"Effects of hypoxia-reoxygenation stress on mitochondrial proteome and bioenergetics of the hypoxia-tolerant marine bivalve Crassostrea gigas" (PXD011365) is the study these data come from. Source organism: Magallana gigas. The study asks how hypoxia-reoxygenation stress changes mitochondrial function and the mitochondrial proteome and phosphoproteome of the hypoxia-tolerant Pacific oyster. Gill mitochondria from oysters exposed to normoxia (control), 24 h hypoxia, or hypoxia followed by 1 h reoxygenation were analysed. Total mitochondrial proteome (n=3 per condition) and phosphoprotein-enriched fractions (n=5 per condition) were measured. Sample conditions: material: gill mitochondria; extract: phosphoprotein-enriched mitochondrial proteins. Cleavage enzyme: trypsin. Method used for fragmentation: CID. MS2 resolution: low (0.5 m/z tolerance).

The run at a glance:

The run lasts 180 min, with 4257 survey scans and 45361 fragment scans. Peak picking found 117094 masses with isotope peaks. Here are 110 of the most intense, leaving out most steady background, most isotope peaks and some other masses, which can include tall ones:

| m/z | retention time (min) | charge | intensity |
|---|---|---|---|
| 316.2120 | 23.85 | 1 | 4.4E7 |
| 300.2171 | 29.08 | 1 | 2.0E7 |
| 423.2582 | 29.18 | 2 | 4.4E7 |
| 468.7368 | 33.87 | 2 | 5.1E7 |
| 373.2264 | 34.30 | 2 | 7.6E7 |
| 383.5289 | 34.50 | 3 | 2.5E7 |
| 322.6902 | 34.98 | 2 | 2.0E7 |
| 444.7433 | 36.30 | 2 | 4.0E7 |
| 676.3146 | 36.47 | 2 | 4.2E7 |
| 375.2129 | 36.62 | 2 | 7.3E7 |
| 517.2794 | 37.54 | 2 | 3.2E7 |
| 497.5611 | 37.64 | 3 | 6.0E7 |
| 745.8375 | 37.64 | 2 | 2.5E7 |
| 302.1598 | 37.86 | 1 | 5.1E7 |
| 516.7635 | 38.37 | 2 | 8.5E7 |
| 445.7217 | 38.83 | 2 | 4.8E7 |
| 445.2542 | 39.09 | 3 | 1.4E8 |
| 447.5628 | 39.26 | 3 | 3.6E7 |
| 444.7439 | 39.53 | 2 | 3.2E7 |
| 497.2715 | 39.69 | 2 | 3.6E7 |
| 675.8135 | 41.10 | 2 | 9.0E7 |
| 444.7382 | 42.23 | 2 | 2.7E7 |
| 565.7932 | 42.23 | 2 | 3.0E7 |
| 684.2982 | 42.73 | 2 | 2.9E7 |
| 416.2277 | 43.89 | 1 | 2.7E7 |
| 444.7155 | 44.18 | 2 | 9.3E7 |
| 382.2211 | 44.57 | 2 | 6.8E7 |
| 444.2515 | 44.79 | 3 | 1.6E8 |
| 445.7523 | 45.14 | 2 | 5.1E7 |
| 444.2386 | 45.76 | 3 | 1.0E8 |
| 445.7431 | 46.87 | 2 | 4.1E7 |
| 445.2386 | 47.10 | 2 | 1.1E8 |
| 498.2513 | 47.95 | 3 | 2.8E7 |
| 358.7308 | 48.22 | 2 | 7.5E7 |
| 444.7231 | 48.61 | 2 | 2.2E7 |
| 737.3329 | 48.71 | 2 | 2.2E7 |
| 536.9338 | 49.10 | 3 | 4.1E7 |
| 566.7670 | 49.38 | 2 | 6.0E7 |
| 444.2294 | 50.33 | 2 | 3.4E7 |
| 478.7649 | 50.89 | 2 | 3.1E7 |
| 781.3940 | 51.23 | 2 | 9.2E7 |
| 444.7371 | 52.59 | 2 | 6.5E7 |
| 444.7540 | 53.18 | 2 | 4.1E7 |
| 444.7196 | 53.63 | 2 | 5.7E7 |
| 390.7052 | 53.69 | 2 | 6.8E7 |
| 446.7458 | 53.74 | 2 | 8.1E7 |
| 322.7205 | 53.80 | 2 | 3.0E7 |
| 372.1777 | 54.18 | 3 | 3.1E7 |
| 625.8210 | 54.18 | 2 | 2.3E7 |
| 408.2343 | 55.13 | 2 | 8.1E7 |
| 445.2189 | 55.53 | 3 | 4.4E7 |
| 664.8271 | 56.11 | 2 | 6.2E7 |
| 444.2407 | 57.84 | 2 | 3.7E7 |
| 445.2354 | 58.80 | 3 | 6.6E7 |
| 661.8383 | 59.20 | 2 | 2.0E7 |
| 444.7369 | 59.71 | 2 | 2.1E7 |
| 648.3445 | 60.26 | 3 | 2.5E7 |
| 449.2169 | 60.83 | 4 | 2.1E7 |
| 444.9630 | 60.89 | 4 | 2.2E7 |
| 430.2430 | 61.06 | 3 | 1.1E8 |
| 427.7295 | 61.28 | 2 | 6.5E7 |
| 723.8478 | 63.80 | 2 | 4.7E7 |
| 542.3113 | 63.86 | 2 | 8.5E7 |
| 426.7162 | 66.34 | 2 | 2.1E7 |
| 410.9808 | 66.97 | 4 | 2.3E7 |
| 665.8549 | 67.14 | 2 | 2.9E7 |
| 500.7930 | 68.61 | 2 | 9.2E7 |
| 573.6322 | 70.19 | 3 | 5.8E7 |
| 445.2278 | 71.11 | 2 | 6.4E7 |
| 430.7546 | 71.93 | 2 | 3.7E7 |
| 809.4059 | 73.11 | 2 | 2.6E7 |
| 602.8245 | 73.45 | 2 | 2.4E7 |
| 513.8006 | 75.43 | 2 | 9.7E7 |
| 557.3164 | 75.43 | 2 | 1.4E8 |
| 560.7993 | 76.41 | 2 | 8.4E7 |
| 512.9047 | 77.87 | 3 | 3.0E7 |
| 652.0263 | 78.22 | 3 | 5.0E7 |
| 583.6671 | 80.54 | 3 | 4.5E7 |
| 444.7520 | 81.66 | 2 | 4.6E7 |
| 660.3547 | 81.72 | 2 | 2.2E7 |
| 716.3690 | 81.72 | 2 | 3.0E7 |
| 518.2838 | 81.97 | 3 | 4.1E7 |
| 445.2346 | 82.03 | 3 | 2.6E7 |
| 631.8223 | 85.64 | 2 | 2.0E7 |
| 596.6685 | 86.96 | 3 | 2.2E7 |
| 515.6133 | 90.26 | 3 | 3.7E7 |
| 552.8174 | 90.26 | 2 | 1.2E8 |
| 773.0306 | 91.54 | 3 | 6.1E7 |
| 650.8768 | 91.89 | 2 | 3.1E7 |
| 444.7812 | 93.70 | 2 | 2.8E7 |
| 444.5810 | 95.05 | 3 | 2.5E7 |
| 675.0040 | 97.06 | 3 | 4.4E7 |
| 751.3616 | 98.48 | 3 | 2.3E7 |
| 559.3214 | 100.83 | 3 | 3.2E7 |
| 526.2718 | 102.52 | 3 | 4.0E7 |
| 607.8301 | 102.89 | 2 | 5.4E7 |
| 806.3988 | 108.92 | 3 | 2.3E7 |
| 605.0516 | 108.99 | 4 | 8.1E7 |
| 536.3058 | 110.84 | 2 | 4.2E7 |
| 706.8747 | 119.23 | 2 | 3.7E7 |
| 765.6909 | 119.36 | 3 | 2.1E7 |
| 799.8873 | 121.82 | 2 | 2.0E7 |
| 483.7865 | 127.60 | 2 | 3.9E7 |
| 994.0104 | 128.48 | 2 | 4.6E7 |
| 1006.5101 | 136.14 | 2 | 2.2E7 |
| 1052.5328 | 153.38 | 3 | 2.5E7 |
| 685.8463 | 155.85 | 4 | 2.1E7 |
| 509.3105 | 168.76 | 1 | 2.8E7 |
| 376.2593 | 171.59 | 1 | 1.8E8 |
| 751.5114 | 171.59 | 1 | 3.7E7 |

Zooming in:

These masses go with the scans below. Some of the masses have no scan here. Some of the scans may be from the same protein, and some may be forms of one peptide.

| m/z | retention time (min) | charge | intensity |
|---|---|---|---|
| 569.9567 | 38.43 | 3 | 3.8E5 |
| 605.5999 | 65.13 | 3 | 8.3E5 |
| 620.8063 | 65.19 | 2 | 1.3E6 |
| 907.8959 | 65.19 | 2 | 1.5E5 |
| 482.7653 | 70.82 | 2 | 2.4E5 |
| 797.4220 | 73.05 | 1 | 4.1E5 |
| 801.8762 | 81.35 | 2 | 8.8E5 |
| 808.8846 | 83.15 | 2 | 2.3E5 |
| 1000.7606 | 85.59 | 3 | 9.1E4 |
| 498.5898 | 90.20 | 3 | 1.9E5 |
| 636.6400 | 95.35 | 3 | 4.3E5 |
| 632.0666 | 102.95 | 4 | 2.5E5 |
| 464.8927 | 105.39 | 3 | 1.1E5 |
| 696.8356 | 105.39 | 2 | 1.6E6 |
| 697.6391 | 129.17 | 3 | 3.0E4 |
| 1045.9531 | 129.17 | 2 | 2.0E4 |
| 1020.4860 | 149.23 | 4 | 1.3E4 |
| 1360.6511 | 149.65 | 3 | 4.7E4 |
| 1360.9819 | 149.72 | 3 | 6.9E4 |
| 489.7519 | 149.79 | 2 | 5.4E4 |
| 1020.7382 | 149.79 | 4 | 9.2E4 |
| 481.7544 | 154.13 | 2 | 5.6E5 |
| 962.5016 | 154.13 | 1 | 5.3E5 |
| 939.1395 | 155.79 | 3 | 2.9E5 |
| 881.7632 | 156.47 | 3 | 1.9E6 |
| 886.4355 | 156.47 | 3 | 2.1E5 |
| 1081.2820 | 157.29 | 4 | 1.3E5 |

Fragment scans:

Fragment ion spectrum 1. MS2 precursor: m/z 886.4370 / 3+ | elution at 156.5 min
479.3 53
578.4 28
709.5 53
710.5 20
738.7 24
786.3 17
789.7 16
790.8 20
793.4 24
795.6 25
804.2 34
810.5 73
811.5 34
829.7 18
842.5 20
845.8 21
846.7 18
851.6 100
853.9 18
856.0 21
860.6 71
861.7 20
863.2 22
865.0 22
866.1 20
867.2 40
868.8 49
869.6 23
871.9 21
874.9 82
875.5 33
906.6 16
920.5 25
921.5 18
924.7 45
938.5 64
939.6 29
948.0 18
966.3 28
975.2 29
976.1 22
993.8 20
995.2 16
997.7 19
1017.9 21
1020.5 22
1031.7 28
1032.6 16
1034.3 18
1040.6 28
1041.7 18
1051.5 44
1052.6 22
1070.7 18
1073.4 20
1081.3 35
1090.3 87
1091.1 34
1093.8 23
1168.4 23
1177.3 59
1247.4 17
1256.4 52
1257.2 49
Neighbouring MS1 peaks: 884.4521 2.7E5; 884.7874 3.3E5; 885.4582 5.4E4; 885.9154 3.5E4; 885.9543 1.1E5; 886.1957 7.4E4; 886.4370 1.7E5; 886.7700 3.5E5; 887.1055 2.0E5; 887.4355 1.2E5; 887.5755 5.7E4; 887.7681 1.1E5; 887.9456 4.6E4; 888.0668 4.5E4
Matches:
- TTANFDKPEGLFDGLLQTMVC(+71.04)GTK, uncertain, 40%
- other, uncertain, 60%
Protein: Integrin beta (A0A8W8ML54, Magallana gigas), if the peptide is right
Annotated peaks: 479.3 y4, 578.4 y5, 709.5 y6, 810.5 y7, 938.5 y8, 1051.5 y9, 875.5 b8, 804.2 b15²⁺, 860.6 b16²⁺, 924.7 b17²⁺, 975.2 b18²⁺, 1040.6 b19²⁺, 1090.3 b20²⁺, 1177.3 b21²⁺, 1256.4 b23²⁺, 793.4 y7-NH3, 920.5 y8-H2O, 851.6 b16-H2O²⁺, 1031.7 b19-H2O²⁺, 710.5 y6 isotope, 811.5 y7 isotope, 939.6 y8 isotope, 1052.6 y9 isotope

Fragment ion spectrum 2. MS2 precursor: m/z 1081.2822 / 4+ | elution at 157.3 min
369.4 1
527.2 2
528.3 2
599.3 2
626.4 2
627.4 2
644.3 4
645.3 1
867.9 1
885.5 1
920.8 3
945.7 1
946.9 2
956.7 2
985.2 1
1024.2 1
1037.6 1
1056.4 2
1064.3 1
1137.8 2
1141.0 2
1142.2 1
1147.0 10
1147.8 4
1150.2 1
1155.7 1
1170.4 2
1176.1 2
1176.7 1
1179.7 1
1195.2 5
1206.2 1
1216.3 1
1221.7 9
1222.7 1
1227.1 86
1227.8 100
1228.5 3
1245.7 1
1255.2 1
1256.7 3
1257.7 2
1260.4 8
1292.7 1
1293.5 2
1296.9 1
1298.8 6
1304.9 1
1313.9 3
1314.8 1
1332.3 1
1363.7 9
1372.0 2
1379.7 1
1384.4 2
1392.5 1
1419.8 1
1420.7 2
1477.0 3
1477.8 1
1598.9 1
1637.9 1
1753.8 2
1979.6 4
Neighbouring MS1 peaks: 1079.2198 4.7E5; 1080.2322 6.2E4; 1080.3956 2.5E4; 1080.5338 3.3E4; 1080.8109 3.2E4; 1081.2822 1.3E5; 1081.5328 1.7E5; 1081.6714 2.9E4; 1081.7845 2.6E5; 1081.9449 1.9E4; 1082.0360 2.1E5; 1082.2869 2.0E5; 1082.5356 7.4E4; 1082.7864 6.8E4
Matches:
- WSGVDVPGSPFQINIVDTQQELEQVLHDASFAQSSVTHR, probable, 90%
Protein: Filamin-A (CGI_10009093, K1RA95, Magallana gigas)
Annotated peaks: 1313.9 y23²⁺, 1477.0 y26²⁺, 1147.0 y30³⁺, 1227.1 y33³⁺, 1260.4 y34³⁺, 644.3 b6, 527.2 b5-H2O, 645.3 b6 isotope

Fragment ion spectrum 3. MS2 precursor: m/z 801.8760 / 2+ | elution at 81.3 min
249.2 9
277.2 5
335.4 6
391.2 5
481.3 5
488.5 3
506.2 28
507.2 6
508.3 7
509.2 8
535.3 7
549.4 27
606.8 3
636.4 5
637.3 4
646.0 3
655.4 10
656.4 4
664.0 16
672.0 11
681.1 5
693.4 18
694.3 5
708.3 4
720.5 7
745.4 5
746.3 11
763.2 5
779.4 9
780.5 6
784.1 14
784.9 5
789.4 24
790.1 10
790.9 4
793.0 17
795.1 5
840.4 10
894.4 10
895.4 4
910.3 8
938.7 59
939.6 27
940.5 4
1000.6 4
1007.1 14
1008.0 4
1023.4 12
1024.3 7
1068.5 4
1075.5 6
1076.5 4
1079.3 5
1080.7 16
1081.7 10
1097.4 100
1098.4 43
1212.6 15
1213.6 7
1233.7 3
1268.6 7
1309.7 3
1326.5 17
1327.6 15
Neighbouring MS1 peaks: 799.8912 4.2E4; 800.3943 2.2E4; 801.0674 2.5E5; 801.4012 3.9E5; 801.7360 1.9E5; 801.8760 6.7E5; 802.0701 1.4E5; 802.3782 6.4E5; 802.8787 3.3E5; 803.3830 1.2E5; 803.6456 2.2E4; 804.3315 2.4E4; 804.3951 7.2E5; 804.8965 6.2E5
Matches:
- YLNDPC(+57.02)FGTSLSTK, secure, 99%
Protein: Integrin beta (A0A8W8ML54, Magallana gigas)
Annotated peaks: 535.3 y5, 636.4 y6, 693.4 y7, 840.4 y8, 1097.4 y10, 549.4 y10²⁺, 1212.6 y11, 606.8 y11²⁺, 1326.5 y12, 664.0 y12²⁺, 277.2 b2, 391.2 b3, 506.2 b4, 763.2 b6, 910.3 b7, 1068.5 b9, 1268.6 b11, 745.4 b6-H2O, 746.3 b6-NH3, 249.2 a2, 793.0 precursor-H2O²⁺, 507.2 b4 isotope, 694.3 y7 isotope, 1098.4 y10 isotope, 1213.6 y11 isotope, 1327.6 y12 isotope

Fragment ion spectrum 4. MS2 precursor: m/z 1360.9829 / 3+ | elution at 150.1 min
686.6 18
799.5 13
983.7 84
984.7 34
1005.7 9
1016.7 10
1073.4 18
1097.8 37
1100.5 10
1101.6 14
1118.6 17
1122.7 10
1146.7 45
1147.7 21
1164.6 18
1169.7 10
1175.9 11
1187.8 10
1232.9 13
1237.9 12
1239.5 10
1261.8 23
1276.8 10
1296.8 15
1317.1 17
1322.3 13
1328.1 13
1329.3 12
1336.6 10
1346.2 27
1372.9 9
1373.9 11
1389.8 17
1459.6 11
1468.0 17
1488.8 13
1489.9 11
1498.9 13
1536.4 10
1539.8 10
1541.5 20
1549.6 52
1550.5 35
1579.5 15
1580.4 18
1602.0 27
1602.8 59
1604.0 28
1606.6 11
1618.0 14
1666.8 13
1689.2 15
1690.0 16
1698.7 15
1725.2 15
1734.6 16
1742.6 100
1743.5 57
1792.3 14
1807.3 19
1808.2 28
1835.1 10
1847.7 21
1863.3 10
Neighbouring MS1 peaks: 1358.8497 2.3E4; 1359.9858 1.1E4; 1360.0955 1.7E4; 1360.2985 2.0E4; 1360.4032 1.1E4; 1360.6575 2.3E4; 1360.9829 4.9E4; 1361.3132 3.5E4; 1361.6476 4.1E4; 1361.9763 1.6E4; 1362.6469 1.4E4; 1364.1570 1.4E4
Matches:
- LAGILEPNDGTC(+57.02)HLN(+0.98)GDGYYTEAEVQDYPSIGQIIQK picked at isotope +1, probable, 85%
- other, outside chance, 15%
Protein: Integrin beta (A0A8W8ML54, Magallana gigas)
Annotated peaks: 686.6 y6, 799.5 y7, 983.7 y9, 1146.7 y10, 1261.8 y11, 1389.8 y12, 1488.8 y13, 1618.0 y14, 1237.9 y22²⁺, 1579.5 y28²⁺, 1742.6 y31²⁺, 1863.3 y33²⁺, 1296.8 b24²⁺, 1346.2 b25²⁺, 1468.0 b27²⁺, 1549.6 b28²⁺, 1187.8 b22-H2O²⁺, 984.7 y9 isotope, 1147.7 y10 isotope, 1489.9 y13 isotope

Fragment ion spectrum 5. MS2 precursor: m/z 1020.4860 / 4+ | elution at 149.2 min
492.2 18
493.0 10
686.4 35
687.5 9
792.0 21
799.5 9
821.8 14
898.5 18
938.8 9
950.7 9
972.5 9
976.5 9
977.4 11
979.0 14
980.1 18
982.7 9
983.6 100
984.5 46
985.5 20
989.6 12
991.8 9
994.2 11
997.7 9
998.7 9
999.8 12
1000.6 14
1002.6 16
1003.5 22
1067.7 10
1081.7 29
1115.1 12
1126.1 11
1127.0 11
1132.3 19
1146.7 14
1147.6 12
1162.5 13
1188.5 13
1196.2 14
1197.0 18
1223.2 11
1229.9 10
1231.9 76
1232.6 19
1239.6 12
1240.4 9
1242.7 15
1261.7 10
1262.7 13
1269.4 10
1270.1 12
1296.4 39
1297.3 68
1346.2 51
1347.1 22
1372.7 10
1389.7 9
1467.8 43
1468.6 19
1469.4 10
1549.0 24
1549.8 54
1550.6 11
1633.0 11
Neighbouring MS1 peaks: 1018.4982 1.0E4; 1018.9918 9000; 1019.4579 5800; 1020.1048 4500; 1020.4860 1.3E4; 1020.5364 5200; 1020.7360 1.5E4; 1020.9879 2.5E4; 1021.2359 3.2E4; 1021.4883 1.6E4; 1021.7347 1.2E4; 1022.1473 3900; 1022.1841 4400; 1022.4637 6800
Matches:
- LAGILEPNDGTC(+57.02)HLNGDGYYTEAEVQDYPSIGQIIQK, probable, 90%
Protein: Integrin beta (A0A8W8ML54, Magallana gigas)
Annotated peaks: 686.4 y6, 799.5 y7, 983.6 y9, 1146.7 y10, 1261.7 y11, 1389.7 y12, 1549.8 y27²⁺, 999.8 b19²⁺, 1196.2 b22²⁺, 1231.9 b23²⁺, 1296.4 b24²⁺, 1549.0 b28²⁺, 1372.7 y12-NH3, 687.5 y6 isotope, 984.5 y9 isotope, 1147.6 y10 isotope

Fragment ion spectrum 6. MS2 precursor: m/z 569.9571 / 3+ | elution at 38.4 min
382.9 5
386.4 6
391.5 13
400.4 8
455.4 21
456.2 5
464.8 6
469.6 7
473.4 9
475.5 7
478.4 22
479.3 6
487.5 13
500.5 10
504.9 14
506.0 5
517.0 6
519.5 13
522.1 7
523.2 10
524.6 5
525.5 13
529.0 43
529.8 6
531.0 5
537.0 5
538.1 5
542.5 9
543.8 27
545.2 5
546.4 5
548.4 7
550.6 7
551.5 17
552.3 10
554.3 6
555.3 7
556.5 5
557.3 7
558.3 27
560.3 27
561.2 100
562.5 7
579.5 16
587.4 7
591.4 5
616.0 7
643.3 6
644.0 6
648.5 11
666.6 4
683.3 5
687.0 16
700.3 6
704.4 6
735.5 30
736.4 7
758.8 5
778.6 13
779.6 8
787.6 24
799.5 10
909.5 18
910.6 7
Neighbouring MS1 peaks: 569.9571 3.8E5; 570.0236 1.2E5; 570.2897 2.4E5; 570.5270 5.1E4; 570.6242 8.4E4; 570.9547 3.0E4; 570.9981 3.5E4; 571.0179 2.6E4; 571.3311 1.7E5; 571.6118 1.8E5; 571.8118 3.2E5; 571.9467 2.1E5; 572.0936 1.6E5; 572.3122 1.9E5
Matches:
- LKDQTNVC(+71.04)SGLTTEK, probable, 90%
Protein: Integrin beta (A0A8W8ML54, Magallana gigas)
Annotated peaks: 591.4 y5, 648.5 y6, 735.5 y7, 909.5 y8, 455.4 y8²⁺, 504.9 y9²⁺, 700.3 b6, 799.5 b7, 487.5 b8²⁺, 391.5 b7-H2O²⁺, 478.4 y4 or b8-H2O²⁺, 736.4 y7 isotope, 910.6 y8 isotope

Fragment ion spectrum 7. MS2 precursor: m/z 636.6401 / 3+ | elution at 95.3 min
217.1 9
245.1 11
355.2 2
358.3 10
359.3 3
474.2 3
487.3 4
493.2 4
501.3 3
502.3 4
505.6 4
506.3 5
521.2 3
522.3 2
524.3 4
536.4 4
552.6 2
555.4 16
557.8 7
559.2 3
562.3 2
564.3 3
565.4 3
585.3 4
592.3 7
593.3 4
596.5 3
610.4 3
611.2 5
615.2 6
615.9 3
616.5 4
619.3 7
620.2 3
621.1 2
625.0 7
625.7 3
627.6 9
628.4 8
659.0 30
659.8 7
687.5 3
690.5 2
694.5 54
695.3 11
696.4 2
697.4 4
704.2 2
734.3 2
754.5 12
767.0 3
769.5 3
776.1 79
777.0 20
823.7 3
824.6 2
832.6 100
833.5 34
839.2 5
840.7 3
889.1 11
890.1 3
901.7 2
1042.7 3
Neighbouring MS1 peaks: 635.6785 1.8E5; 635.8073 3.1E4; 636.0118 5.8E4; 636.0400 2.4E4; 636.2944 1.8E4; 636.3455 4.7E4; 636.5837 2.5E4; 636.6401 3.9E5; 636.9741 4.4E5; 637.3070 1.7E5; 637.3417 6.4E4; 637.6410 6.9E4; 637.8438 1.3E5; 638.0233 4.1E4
Matches:
- MLLYASDINFHQAGDGR, secure, 99%
Protein: Integrin beta (A0A8W8ML54, Magallana gigas)
Annotated peaks: 501.3 y9²⁺, 557.8 y10²⁺, 659.0 y12²⁺, 694.5 y13²⁺, 776.1 y14²⁺, 832.6 y15²⁺, 555.4 y15³⁺, 889.1 y16²⁺, 245.1 b2, 358.3 b3, 521.2 b4, 592.3 b5, 217.1 a2, 359.3 b3 isotope, 593.3 b5 isotope

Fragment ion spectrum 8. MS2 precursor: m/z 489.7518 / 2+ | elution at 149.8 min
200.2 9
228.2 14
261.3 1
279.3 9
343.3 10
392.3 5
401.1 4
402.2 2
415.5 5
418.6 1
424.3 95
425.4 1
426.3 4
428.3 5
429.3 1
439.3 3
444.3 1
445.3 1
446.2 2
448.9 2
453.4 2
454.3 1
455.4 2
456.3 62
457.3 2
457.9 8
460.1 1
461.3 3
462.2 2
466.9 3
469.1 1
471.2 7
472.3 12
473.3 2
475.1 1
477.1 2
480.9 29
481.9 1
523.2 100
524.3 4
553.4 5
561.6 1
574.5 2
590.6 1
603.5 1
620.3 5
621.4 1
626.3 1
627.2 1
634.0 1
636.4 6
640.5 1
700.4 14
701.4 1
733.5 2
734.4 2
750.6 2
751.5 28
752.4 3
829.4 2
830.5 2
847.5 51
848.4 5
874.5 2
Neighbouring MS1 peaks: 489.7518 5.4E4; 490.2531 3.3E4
Matches:
- NLDLPFM(+15.99)L, secure, 99%
Protein: Radial spoke head protein 9 homolog (A0A8W8ICW5, Magallana gigas)
Annotated peaks: 279.3 y2, 426.3 y3, 523.2 y4, 636.4 y5, 751.5 y6, 228.2 b2, 343.3 b3, 456.3 b4, 553.4 b5, 700.4 b6, 847.5 b7, 439.3 b4-NH3, 829.4 b7-H2O, 200.2 a2, 428.3 a4, 480.9 precursor-H2O²⁺, 457.3 b4 isotope, 524.3 y4 isotope, 701.4 b6 isotope, 752.4 y6 isotope, 848.4 b7 isotope

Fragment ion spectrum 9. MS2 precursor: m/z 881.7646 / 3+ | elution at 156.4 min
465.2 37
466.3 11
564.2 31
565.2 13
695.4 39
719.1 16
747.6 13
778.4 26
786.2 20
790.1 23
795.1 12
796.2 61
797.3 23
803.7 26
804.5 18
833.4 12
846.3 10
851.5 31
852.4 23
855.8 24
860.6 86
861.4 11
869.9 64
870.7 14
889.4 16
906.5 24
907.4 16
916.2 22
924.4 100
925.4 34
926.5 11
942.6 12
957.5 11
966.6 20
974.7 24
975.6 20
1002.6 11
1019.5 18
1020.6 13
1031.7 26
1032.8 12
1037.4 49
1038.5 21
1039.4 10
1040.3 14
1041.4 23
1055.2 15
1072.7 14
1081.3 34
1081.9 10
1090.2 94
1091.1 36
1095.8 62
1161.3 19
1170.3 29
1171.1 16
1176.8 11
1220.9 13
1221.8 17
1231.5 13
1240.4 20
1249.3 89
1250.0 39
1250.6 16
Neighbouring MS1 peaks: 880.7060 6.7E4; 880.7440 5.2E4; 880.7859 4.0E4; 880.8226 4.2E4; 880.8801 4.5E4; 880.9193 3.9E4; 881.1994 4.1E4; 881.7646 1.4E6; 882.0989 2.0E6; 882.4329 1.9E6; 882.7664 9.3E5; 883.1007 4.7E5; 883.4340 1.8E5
Matches:
- TTANFDKPEGLFDGLLQTMVC(+57.02)GTK, secure, 99%
Protein: Integrin beta (A0A8W8ML54, Magallana gigas)
Annotated peaks: 465.2 y4, 564.2 y5, 695.4 y6, 796.2 y7, 924.4 y8, 1037.4 y9, 1055.2 y19²⁺, 778.4 b7, 719.1 b13²⁺, 747.6 b14²⁺, 860.6 b16²⁺, 1090.2 b20²⁺, 1170.3 b21²⁺, 1249.3 b23²⁺, 1019.5 y9-H2O, 851.5 b16-H2O²⁺, 1031.7 b19-H2O²⁺, 1081.3 b20-H2O²⁺, 466.3 y4 isotope, 565.2 y5 isotope, 797.3 y7 isotope, 925.4 y8 isotope, 1020.6 y9-H2O isotope, 1038.5 y9 isotope

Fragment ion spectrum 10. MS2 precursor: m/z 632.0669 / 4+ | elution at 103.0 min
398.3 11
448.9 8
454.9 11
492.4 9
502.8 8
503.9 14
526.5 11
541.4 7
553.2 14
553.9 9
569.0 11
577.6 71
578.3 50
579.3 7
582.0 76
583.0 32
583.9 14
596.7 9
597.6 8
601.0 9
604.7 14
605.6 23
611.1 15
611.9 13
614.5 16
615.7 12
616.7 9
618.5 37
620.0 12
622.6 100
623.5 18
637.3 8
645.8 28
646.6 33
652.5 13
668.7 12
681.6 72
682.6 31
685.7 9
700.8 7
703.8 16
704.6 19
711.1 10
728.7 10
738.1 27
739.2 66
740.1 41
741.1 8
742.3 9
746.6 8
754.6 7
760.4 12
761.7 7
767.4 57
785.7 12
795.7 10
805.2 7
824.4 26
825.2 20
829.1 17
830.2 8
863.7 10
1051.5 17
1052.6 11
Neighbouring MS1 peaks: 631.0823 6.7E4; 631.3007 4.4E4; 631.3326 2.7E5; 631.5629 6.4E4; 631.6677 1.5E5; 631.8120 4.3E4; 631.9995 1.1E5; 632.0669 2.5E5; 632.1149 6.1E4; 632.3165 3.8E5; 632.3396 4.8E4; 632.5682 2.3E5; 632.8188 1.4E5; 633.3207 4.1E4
Matches:
- ILGVKDDYFIAQGVGRDEMENR, secure, 99%
Protein: Radial spoke head protein 9 homolog (A0A8W8ICW5, Magallana gigas)
Annotated peaks: 503.9 y8²⁺, 582.0 y10²⁺, 645.8 y11²⁺, 681.6 y12²⁺, 738.1 y13²⁺, 541.4 y14³⁺, 767.4 y20³⁺, 1051.5 b9, 526.5 b9²⁺, 618.5 b11²⁺, 711.1 b13²⁺, 760.4 b14²⁺, 746.6 b20³⁺, 1052.6 b9 isotope

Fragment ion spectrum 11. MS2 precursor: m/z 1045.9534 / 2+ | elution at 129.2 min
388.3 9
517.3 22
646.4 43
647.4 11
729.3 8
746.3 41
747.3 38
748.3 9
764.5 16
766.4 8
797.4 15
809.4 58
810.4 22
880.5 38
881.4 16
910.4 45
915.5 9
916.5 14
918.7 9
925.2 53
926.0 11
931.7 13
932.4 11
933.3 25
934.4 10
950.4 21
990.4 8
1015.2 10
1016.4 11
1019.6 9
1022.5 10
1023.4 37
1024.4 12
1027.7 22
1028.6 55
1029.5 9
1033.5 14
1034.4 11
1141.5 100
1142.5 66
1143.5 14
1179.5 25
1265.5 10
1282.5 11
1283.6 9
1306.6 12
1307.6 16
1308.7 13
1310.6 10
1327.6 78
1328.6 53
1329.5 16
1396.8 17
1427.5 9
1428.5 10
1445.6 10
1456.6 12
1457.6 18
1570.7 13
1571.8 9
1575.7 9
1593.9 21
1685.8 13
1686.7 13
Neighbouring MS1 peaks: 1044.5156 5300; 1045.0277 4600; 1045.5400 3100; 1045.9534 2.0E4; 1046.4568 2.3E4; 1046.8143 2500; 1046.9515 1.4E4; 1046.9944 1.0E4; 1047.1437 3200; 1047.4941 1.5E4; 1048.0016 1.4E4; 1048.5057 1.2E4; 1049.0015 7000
Matches:
- ELYDNEWTC(+57.02)AYEELQK, secure, 99%
Protein: Mitochondria-eating protein (A0A8W8KQS5, Magallana gigas)
Annotated peaks: 388.3 y3, 517.3 y4, 646.4 y5, 809.4 y6, 880.5 y7, 1141.5 y9, 1327.6 y10, 1456.6 y11, 729.3 y11²⁺, 1570.7 y12, 1685.8 y13, 925.2 y14²⁺, 764.5 b6, 950.4 b7, 1282.5 b10, 1445.6 b11, 1022.5 y8-H2O, 1310.6 y10-NH3, 746.3 b6-H2O, 932.4 b7-H2O, 933.3 b7-NH3, 1033.5 b8-H2O, 1265.5 b10-NH3, 1427.5 b11-H2O, 1428.5 b11-NH3, 1023.4 y8-NH3 or a8, 647.4 y5 isotope, 810.4 y6 isotope, 881.4 y7 isotope, 934.4 b7-NH3 isotope, 1142.5 y9 isotope, 1283.6 b10 isotope, 1328.6 y10 isotope, 1571.8 y12 isotope, 1686.7 y13 isotope

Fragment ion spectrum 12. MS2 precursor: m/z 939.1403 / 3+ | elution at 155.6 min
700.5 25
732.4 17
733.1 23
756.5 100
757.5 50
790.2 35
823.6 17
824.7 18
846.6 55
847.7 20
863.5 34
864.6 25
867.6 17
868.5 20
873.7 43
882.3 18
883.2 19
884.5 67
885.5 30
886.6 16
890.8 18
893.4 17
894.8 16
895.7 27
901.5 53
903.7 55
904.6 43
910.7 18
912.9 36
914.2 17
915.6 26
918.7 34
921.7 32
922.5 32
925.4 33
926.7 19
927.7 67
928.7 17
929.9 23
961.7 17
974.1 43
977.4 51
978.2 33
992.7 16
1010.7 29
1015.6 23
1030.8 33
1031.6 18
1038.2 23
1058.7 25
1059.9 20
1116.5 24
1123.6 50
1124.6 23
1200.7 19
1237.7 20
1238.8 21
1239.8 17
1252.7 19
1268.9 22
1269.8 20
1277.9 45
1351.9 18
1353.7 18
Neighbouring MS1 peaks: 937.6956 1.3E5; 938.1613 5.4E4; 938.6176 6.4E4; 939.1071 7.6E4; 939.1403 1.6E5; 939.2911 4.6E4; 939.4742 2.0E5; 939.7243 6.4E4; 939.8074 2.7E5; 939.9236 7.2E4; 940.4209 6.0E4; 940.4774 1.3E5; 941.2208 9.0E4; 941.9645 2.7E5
Matches:
- NFPLDLYFLNDPSYTMQPLQASLK, probable, 90%
Protein: Integrin beta (A0A8W8ML54, Magallana gigas)
Annotated peaks: 756.5 y7, 884.5 y8, 1015.6 y9, 732.4 y13²⁺, 790.2 y14²⁺, 903.7 y16²⁺, 977.4 y17²⁺, 1058.7 y18²⁺, 1277.9 y22²⁺, 700.5 b6, 863.5 b7, 1010.7 b8, 1123.6 b9, 1237.7 b10, 1030.8 b17²⁺, 757.5 y7 isotope, 885.5 y8 isotope, 1124.6 b9 isotope

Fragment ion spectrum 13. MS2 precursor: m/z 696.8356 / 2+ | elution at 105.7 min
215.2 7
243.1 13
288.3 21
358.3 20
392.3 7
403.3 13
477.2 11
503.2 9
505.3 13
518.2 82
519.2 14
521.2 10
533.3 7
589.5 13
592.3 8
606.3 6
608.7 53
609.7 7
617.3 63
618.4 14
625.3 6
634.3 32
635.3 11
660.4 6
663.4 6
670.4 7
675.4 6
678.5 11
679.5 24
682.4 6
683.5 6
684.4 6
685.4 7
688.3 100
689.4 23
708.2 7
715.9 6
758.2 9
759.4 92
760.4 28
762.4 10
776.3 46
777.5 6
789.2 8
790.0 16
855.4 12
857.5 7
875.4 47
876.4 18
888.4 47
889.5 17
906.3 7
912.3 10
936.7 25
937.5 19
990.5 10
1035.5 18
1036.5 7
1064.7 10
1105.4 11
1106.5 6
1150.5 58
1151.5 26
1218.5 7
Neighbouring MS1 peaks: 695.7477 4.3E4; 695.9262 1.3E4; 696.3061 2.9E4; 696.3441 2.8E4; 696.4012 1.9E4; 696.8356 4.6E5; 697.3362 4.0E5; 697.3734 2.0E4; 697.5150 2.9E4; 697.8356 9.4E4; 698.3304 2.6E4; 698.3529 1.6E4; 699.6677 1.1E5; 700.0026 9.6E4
Matches:
- IEDFEAAVDDIR, secure, 99%
Protein: Integrin beta (A0A8W8ML54, Magallana gigas)
Annotated peaks: 288.3 y2, 403.3 y3, 518.2 y4, 617.3 y5, 759.4 y7, 888.4 y8, 1035.5 y9, 1150.5 y10, 243.1 b2, 358.3 b3, 505.3 b4, 634.3 b5, 776.3 b7, 875.4 b8, 990.5 b9, 1105.4 b10, 1218.5 b11, 670.4 y6-H2O, 857.5 b8-H2O, 215.2 a2, 477.2 a4, 606.3 a5, 519.2 y4 isotope, 618.4 y5 isotope, 635.3 b5 isotope, 760.4 y7 isotope, 777.5 b7 isotope, 876.4 b8 isotope, 889.5 y8 isotope, 1036.5 y9 isotope, 1106.5 b10 isotope, 1151.5 y10 isotope

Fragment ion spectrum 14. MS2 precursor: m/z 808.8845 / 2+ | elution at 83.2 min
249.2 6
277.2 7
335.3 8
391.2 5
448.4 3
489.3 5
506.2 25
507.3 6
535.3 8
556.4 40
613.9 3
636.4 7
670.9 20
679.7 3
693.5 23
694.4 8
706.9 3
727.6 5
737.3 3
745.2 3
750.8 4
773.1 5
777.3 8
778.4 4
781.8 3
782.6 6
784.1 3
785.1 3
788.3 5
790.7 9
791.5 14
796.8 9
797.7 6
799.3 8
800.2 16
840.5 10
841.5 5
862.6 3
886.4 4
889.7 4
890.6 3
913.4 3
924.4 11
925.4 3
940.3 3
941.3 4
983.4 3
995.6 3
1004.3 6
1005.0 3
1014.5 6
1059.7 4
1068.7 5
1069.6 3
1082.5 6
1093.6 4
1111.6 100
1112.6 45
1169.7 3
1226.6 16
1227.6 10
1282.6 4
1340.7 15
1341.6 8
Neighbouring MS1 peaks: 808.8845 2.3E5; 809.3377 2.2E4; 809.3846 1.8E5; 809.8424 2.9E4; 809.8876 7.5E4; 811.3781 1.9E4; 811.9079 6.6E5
Against scan 3, this peptide measures about 14.02 Da heavier. Recurring here: that scan's b2, b3, b4, y5, y6, y7 and y8. Moved by the same mass: scan 3's b6 to 777.3, b7 to 924.4, b9 to 1082.5, b11 to 1282.6, y10 to 1111.6.
Matches:
- YLNDPC(+71.04)FGTSLSTK, probable, 90%
Protein: Integrin beta (A0A8W8ML54, Magallana gigas)
Annotated peaks: 335.3 y3, 448.4 y4, 535.3 y5, 636.4 y6, 693.5 y7, 840.5 y8, 1014.5 y9, 1111.6 y10, 556.4 y10²⁺, 1226.6 y11, 613.9 y11²⁺, 1340.7 y12, 670.9 y12²⁺, 277.2 b2, 391.2 b3, 506.2 b4, 777.3 b6, 924.4 b7, 1082.5 b9, 1282.6 b11, 1093.6 y10-H2O, 489.3 b4-NH3, 249.2 a2, 800.2 precursor-H2O²⁺, 507.3 b4 isotope, 694.4 y7 isotope, 778.4 b6 isotope, 841.5 y8 isotope, 925.4 b7 isotope, 1112.6 y10 isotope, 1227.6 y11 isotope

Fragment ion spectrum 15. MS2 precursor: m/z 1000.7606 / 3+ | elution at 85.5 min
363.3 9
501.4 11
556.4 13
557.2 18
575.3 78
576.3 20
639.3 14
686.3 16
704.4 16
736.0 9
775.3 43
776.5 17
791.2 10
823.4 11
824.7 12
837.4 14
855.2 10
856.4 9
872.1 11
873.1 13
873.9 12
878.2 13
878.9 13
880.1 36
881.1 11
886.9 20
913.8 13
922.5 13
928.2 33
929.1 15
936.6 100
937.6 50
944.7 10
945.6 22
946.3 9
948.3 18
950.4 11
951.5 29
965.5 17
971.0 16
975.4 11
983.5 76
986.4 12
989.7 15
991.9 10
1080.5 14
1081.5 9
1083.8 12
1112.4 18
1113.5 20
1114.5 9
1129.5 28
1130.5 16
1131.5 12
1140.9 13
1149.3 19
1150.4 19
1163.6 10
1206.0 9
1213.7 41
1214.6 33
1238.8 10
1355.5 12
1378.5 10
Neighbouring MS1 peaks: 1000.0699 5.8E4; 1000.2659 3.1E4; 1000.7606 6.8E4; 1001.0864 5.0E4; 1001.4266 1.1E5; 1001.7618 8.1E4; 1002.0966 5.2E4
Matches:
- VQVDIEHVC(+57.02)DC(+57.02)DC(+57.02)QLQPEAEPDSEK, probable, 90%
Protein: Integrin beta (A0A8W8ML54, Magallana gigas)
Annotated peaks: 363.3 y3, 575.3 y5, 704.4 y6, 775.3 y7, 501.4 y9²⁺, 1129.5 y10, 823.4 y14²⁺, 1080.5 b9, 1355.5 b11, 736.0 b12²⁺, 880.1 b14²⁺, 936.6 b15²⁺, 1113.5 b18²⁺, 1149.3 b19²⁺, 1213.7 b20²⁺, 557.2 y5-H2O, 1112.4 y10-NH3, 686.3 y6-H2O or y12²⁺, 576.3 y5 isotope, 776.5 y7 isotope, 1081.5 b9 isotope, 1130.5 y10 isotope

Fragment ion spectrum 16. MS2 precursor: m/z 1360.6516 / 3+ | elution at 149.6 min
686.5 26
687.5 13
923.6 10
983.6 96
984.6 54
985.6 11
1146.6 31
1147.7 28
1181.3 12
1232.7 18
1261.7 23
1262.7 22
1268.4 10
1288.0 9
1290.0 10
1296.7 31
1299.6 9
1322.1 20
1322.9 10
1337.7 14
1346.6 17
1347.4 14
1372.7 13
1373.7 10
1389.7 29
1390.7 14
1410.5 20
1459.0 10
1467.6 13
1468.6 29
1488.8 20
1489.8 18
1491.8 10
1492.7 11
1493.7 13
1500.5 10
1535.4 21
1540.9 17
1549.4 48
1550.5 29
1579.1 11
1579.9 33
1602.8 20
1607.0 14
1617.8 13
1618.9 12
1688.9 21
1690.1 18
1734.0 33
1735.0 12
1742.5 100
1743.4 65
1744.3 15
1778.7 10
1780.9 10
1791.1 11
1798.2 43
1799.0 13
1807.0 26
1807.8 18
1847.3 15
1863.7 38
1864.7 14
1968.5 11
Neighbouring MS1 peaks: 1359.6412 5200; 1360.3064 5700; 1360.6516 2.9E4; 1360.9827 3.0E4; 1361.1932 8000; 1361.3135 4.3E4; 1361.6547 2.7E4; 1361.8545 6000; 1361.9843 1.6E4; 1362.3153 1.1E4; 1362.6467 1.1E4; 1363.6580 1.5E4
Against scan 5, this peptide measures about 1.02 Da heavier. Shared peaks include that scan's b24²⁺, b28²⁺, y6, y9, y10, y11 and y12.
Matches:
- LAGILEPNDGTC(+57.02)HLN(+0.98)GDGYYTEAEVQDYPSIGQIIQK, favoured, 70%
- other, outside chance, 30%
Protein: Integrin beta (A0A8W8ML54, Magallana gigas), if the peptide is right
Annotated peaks: 686.5 y6, 983.6 y9, 1146.6 y10, 1261.7 y11, 1389.7 y12, 1488.8 y13, 1617.8 y14, 1688.9 y15, 1500.5 y26²⁺, 1579.1 y28²⁺, 1742.5 y31²⁺, 1807.0 y32²⁺, 1863.7 y33²⁺, 1299.6 y35³⁺, 923.6 b9, 1491.8 b14, 1778.7 b17, 1296.7 b24²⁺, 1346.6 b25²⁺, 1467.6 b27²⁺, 1549.4 b28²⁺, 1847.3 b34²⁺, 1372.7 y12-NH3, 687.5 y6 isotope, 984.6 y9 isotope, 1147.7 y10 isotope, 1262.7 y11 isotope, 1373.7 y12-NH3 isotope, 1390.7 y12 isotope, 1489.8 y13 isotope, 1492.7 b14 isotope, 1618.9 y14 isotope, 1690.1 y15 isotope

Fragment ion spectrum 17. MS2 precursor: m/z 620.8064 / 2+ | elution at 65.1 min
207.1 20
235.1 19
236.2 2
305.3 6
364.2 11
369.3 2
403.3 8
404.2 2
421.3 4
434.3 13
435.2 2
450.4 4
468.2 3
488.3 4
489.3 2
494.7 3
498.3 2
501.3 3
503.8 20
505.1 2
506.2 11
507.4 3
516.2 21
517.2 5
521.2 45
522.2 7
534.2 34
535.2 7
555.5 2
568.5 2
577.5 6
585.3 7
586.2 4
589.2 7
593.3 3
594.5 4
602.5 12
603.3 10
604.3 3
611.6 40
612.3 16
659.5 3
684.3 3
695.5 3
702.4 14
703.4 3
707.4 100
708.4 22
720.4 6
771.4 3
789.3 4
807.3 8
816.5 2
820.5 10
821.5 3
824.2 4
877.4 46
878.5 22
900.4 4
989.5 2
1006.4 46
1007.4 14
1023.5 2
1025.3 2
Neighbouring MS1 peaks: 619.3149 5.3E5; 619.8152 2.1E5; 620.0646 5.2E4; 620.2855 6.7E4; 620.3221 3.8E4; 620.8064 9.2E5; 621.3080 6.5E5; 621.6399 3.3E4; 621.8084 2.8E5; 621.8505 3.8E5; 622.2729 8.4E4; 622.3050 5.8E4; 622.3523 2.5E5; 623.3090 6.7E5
Matches:
- SFEGLSVSESAK, secure, 99%
Protein: Radial spoke head protein 9 homolog (A0A8W8ICW5, Magallana gigas)
Annotated peaks: 305.3 y3, 434.3 y4, 521.2 y5, 707.4 y7, 820.5 y8, 877.4 y9, 1006.4 y10, 503.8 y10²⁺, 235.1 b2, 364.2 b3, 421.3 b4, 534.2 b5, 720.4 b7, 807.3 b8, 1023.5 b10, 989.5 y10-NH3, 403.3 b4-H2O, 516.2 b5-H2O, 702.4 b7-H2O, 789.3 b8-H2O, 207.1 a2, 506.2 a5, 593.3 a6, 611.6 precursor-H2O²⁺, 404.2 b4-H2O isotope, 435.2 y4 isotope, 522.2 y5 isotope, 535.2 b5 isotope, 703.4 b7-H2O isotope, 708.4 y7 isotope, 821.5 y8 isotope, 878.5 y9 isotope, 1007.4 y10 isotope

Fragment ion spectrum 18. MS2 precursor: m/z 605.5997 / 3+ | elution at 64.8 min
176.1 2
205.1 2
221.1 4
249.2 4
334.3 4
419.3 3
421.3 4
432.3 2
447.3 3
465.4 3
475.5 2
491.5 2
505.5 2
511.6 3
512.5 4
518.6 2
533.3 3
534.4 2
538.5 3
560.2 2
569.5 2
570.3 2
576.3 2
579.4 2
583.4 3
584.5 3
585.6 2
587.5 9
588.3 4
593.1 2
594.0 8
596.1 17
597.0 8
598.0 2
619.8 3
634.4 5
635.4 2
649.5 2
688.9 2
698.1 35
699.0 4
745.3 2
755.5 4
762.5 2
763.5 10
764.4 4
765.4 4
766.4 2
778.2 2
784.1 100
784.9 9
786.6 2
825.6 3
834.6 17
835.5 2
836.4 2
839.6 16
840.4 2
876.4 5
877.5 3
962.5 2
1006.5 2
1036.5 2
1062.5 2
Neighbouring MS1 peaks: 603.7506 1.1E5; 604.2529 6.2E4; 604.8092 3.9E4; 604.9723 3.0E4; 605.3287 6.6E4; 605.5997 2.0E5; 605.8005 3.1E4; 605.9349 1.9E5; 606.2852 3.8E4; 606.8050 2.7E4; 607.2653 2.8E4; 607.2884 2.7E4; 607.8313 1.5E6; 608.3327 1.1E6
Matches:
- FTGDPSYEFEHTEQK, probable, 90%
Protein: Radial spoke head protein 9 homolog (A0A8W8ICW5, Magallana gigas)
Annotated peaks: 649.5 y10²⁺, 698.1 y11²⁺, 755.5 y12²⁺, 784.1 y13²⁺, 834.6 y14²⁺, 249.2 b2, 421.3 b4, 587.5 b10²⁺, 221.1 a2

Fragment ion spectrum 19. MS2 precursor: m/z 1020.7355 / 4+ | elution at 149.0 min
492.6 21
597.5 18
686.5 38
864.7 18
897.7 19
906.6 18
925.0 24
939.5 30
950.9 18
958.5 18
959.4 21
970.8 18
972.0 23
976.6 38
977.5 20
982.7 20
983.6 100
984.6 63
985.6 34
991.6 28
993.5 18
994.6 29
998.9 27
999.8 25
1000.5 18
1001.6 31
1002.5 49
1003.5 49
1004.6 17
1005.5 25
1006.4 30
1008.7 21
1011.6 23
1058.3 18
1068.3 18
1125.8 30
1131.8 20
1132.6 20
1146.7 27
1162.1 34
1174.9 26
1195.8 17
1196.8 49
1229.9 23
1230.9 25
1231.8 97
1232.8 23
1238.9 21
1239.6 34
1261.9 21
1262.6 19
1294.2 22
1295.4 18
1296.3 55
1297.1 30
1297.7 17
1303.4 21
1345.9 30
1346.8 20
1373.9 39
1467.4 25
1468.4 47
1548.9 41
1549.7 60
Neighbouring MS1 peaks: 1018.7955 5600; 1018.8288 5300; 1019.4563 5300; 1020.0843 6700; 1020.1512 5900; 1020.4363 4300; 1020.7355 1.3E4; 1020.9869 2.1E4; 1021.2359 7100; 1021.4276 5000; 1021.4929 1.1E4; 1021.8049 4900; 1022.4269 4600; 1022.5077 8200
Compared with scan 5, this peptide measures about 1.00 Da heavier. The peaks in common include scan 5's b24²⁺, y6, y9, y10 and y11.
Matches:
- LAGILEPNDGTC(+57.02)HLN(+0.98)GDGYYTEAEVQDYPSIGQIIQK, favoured, 75%
- LAGILEPN(+0.98)DGTC(+57.02)HLNGDGYYTEAEVQDYPSIGQIIQK, outside chance, 10%
- other, outside chance, 15%
Protein: Integrin beta (A0A8W8ML54, Magallana gigas)
Annotated peaks (top candidate): 686.5 y6, 983.6 y9, 492.6 y9²⁺, 1146.7 y10, 1261.9 y11, 1162.1 y31³⁺, 597.5 b6, 1196.8 b22²⁺, 1296.3 b24²⁺, 1345.9 b25²⁺, 984.6 y9 isotope

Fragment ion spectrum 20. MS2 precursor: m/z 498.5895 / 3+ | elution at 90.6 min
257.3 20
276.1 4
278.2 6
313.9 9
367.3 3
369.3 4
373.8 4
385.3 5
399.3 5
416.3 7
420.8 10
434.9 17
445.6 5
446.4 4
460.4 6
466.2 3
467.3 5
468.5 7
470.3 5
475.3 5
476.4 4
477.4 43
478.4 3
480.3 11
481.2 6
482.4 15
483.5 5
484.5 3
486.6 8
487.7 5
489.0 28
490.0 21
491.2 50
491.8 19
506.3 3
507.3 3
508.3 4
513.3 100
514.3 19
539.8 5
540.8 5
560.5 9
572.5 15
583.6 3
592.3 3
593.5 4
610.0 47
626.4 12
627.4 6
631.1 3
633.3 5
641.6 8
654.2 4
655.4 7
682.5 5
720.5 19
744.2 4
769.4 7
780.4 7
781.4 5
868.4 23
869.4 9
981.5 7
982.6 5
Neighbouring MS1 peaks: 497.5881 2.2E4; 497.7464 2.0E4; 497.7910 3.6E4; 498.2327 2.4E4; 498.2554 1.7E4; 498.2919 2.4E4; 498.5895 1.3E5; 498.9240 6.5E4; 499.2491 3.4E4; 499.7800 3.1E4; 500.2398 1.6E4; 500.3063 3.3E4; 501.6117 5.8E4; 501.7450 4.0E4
Matches:
- DC(+57.02)VHWGLLPPATK, secure, 99%
Protein: Radial spoke head protein 9 homolog (A0A8W8ICW5, Magallana gigas)
Annotated peaks: 416.3 y4, 513.3 y5, 257.3 y5²⁺, 626.4 y6, 313.9 y6²⁺, 560.5 y10²⁺, 610.0 y11²⁺, 276.1 b2, 868.4 b7, 434.9 b7²⁺, 981.5 b8, 491.2 b8²⁺, 539.8 b9²⁺, 482.4 b8-H2O²⁺, 514.3 y5 isotope, 627.4 y6 isotope, 869.4 b7 isotope

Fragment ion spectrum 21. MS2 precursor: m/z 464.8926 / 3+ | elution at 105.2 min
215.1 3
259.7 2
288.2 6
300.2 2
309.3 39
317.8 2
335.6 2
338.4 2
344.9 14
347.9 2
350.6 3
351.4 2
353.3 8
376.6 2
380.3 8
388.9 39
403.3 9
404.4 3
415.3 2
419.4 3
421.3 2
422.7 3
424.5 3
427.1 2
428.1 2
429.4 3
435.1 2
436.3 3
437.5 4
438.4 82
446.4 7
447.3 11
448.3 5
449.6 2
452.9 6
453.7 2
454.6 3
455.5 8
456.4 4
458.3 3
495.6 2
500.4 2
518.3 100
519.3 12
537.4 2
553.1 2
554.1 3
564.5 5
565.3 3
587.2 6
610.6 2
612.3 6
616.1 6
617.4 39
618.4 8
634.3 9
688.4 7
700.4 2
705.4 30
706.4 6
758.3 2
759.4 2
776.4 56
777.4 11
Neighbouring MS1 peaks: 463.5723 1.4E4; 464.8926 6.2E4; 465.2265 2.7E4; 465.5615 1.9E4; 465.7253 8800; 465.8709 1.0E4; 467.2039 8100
The same neutral mass as scan 13, in a different charge state and at about the same time. Shared peaks include scan 13's b5, b7, y2, y3, y4 and y5.
Matches:
- IEDFEAAVDDIR, secure, 99%
Protein: Integrin beta (A0A8W8ML54, Magallana gigas)
Annotated peaks: 288.2 y2, 403.3 y3, 518.3 y4, 617.4 y5, 309.3 y5²⁺, 688.4 y6, 344.9 y6²⁺, 380.3 y7²⁺, 634.3 b5, 705.4 b6, 353.3 b6²⁺, 776.4 b7, 388.9 b7²⁺, 438.4 b8²⁺, 404.4 y3 isotope, 519.3 y4 isotope, 618.4 y5 isotope, 706.4 b6 isotope, 777.4 b7 isotope

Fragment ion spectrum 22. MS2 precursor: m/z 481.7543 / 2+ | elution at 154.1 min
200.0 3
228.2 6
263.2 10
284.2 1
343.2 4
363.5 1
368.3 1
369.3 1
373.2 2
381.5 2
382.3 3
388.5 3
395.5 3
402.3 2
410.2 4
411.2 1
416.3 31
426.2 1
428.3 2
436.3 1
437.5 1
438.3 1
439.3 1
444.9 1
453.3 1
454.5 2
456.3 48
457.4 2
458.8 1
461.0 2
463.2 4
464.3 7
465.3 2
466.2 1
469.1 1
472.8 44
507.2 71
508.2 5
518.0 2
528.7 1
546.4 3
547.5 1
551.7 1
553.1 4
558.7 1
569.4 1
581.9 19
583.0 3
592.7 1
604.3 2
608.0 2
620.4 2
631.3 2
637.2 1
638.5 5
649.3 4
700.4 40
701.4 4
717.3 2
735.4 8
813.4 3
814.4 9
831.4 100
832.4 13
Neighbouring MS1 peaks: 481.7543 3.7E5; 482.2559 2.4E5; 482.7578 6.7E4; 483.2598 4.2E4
Against scan 8, this peptide measures about 16.00 Da lighter. Recurring here: that scan's b2, b3, b4 and b6. Shifted by that mass: scan 8's b7 to 831.4, y2 to 263.2, y3 to 410.2, y4 to 507.2, y6 to 735.4.
Matches:
- NLDLPFML, secure, 99%
Protein: Radial spoke head protein 9 homolog (A0A8W8ICW5, Magallana gigas)
Annotated peaks: 263.2 y2, 410.2 y3, 507.2 y4, 735.4 y6, 228.2 b2, 343.2 b3, 456.3 b4, 700.4 b6, 831.4 b7, 813.4 b7-H2O, 814.4 b7-NH3, 428.3 a4, 472.8 precursor-H2O²⁺, 411.2 y3 isotope, 457.4 b4 isotope, 508.2 y4 isotope, 701.4 b6 isotope, 832.4 b7 isotope

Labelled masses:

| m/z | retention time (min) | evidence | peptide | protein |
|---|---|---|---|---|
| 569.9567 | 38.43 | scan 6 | LKDQTNVC(+71.04)SGLTTEK | Integrin beta (A0A8W8ML54) |
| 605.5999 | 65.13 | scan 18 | FTGDPSYEFEHTEQK | Radial spoke head protein 9 homolog (A0A8W8ICW5) |
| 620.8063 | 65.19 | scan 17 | SFEGLSVSESAK | Radial spoke head protein 9 homolog (A0A8W8ICW5) |
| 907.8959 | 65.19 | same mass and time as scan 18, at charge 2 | FTGDPSYEFEHTEQK | Radial spoke head protein 9 homolog (A0A8W8ICW5) |
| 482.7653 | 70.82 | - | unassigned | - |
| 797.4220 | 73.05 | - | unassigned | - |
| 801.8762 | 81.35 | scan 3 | YLNDPC(+57.02)FGTSLSTK | Integrin beta (A0A8W8ML54) |
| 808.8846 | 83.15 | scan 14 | YLNDPC(+71.04)FGTSLSTK | Integrin beta (A0A8W8ML54) |
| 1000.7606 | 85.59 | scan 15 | VQVDIEHVC(+57.02)DC(+57.02)DC(+57.02)QLQPEAEPDSEK | Integrin beta (A0A8W8ML54) |
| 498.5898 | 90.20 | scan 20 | DC(+57.02)VHWGLLPPATK | Radial spoke head protein 9 homolog (A0A8W8ICW5) |
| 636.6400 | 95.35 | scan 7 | MLLYASDINFHQAGDGR | Integrin beta (A0A8W8ML54) |
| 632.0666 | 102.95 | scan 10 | ILGVKDDYFIAQGVGRDEMENR | Radial spoke head protein 9 homolog (A0A8W8ICW5) |
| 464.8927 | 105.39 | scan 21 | IEDFEAAVDDIR | Integrin beta (A0A8W8ML54) |
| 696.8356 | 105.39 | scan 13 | IEDFEAAVDDIR | Integrin beta (A0A8W8ML54) |
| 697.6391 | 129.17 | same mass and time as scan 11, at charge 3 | ELYDNEWTC(+57.02)AYEELQK | Mitochondria-eating protein (A0A8W8KQS5) |
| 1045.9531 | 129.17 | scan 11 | ELYDNEWTC(+57.02)AYEELQK | Mitochondria-eating protein (A0A8W8KQS5) |
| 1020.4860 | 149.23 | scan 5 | LAGILEPNDGTC(+57.02)HLNGDGYYTEAEVQDYPSIGQIIQK | Integrin beta (A0A8W8ML54) |
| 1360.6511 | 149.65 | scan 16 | LAGILEPNDGTC(+57.02)HLN(+0.98)GDGYYTEAEVQDYPSIGQIIQK (uncertain) | Integrin beta (A0A8W8ML54), if the peptide is right |
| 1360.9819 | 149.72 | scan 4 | LAGILEPNDGTC(+57.02)HLN(+0.98)GDGYYTEAEVQDYPSIGQIIQK picked at isotope +1 | Integrin beta (A0A8W8ML54) |
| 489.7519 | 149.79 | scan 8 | NLDLPFM(+15.99)L | Radial spoke head protein 9 homolog (A0A8W8ICW5) |
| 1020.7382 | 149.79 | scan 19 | LAGILEPNDGTC(+57.02)HLN(+0.98)GDGYYTEAEVQDYPSIGQIIQK (uncertain) | Integrin beta (A0A8W8ML54) |
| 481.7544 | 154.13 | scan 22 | NLDLPFML | Radial spoke head protein 9 homolog (A0A8W8ICW5) |
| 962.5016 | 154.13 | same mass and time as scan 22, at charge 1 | NLDLPFML | Radial spoke head protein 9 homolog (A0A8W8ICW5) |
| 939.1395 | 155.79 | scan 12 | NFPLDLYFLNDPSYTMQPLQASLK | Integrin beta (A0A8W8ML54) |
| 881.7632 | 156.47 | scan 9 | TTANFDKPEGLFDGLLQTMVC(+57.02)GTK | Integrin beta (A0A8W8ML54) |
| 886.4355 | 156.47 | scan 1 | TTANFDKPEGLFDGLLQTMVC(+71.04)GTK (only a guess) | Integrin beta (A0A8W8ML54), if the peptide is right |
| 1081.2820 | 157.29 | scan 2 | WSGVDVPGSPFQINIVDTQQELEQVLHDASFAQSSVTHR | Filamin-A (K1RA95) |

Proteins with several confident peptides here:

- Scans 3, 4, 5, 6, 7, 9, 12, 13, 14, 15, 19 and 21: 8 peptides of Integrin beta (A0A8W8ML54, Magallana gigas). These scans cover residues 121-144, 183-196, 213-248, 258-311, 404-418 and 452-476 of its 799 residues. Scans 1 and 16 may belong here too.
- Scans 8, 10, 17, 18, 20 and 22: 5 peptides of Radial spoke head protein 9 homolog (A0A8W8ICW5, Magallana gigas). These scans cover residues 50-71, 78-90, 103-117, 191-202 and 288-295 of its 295 residues.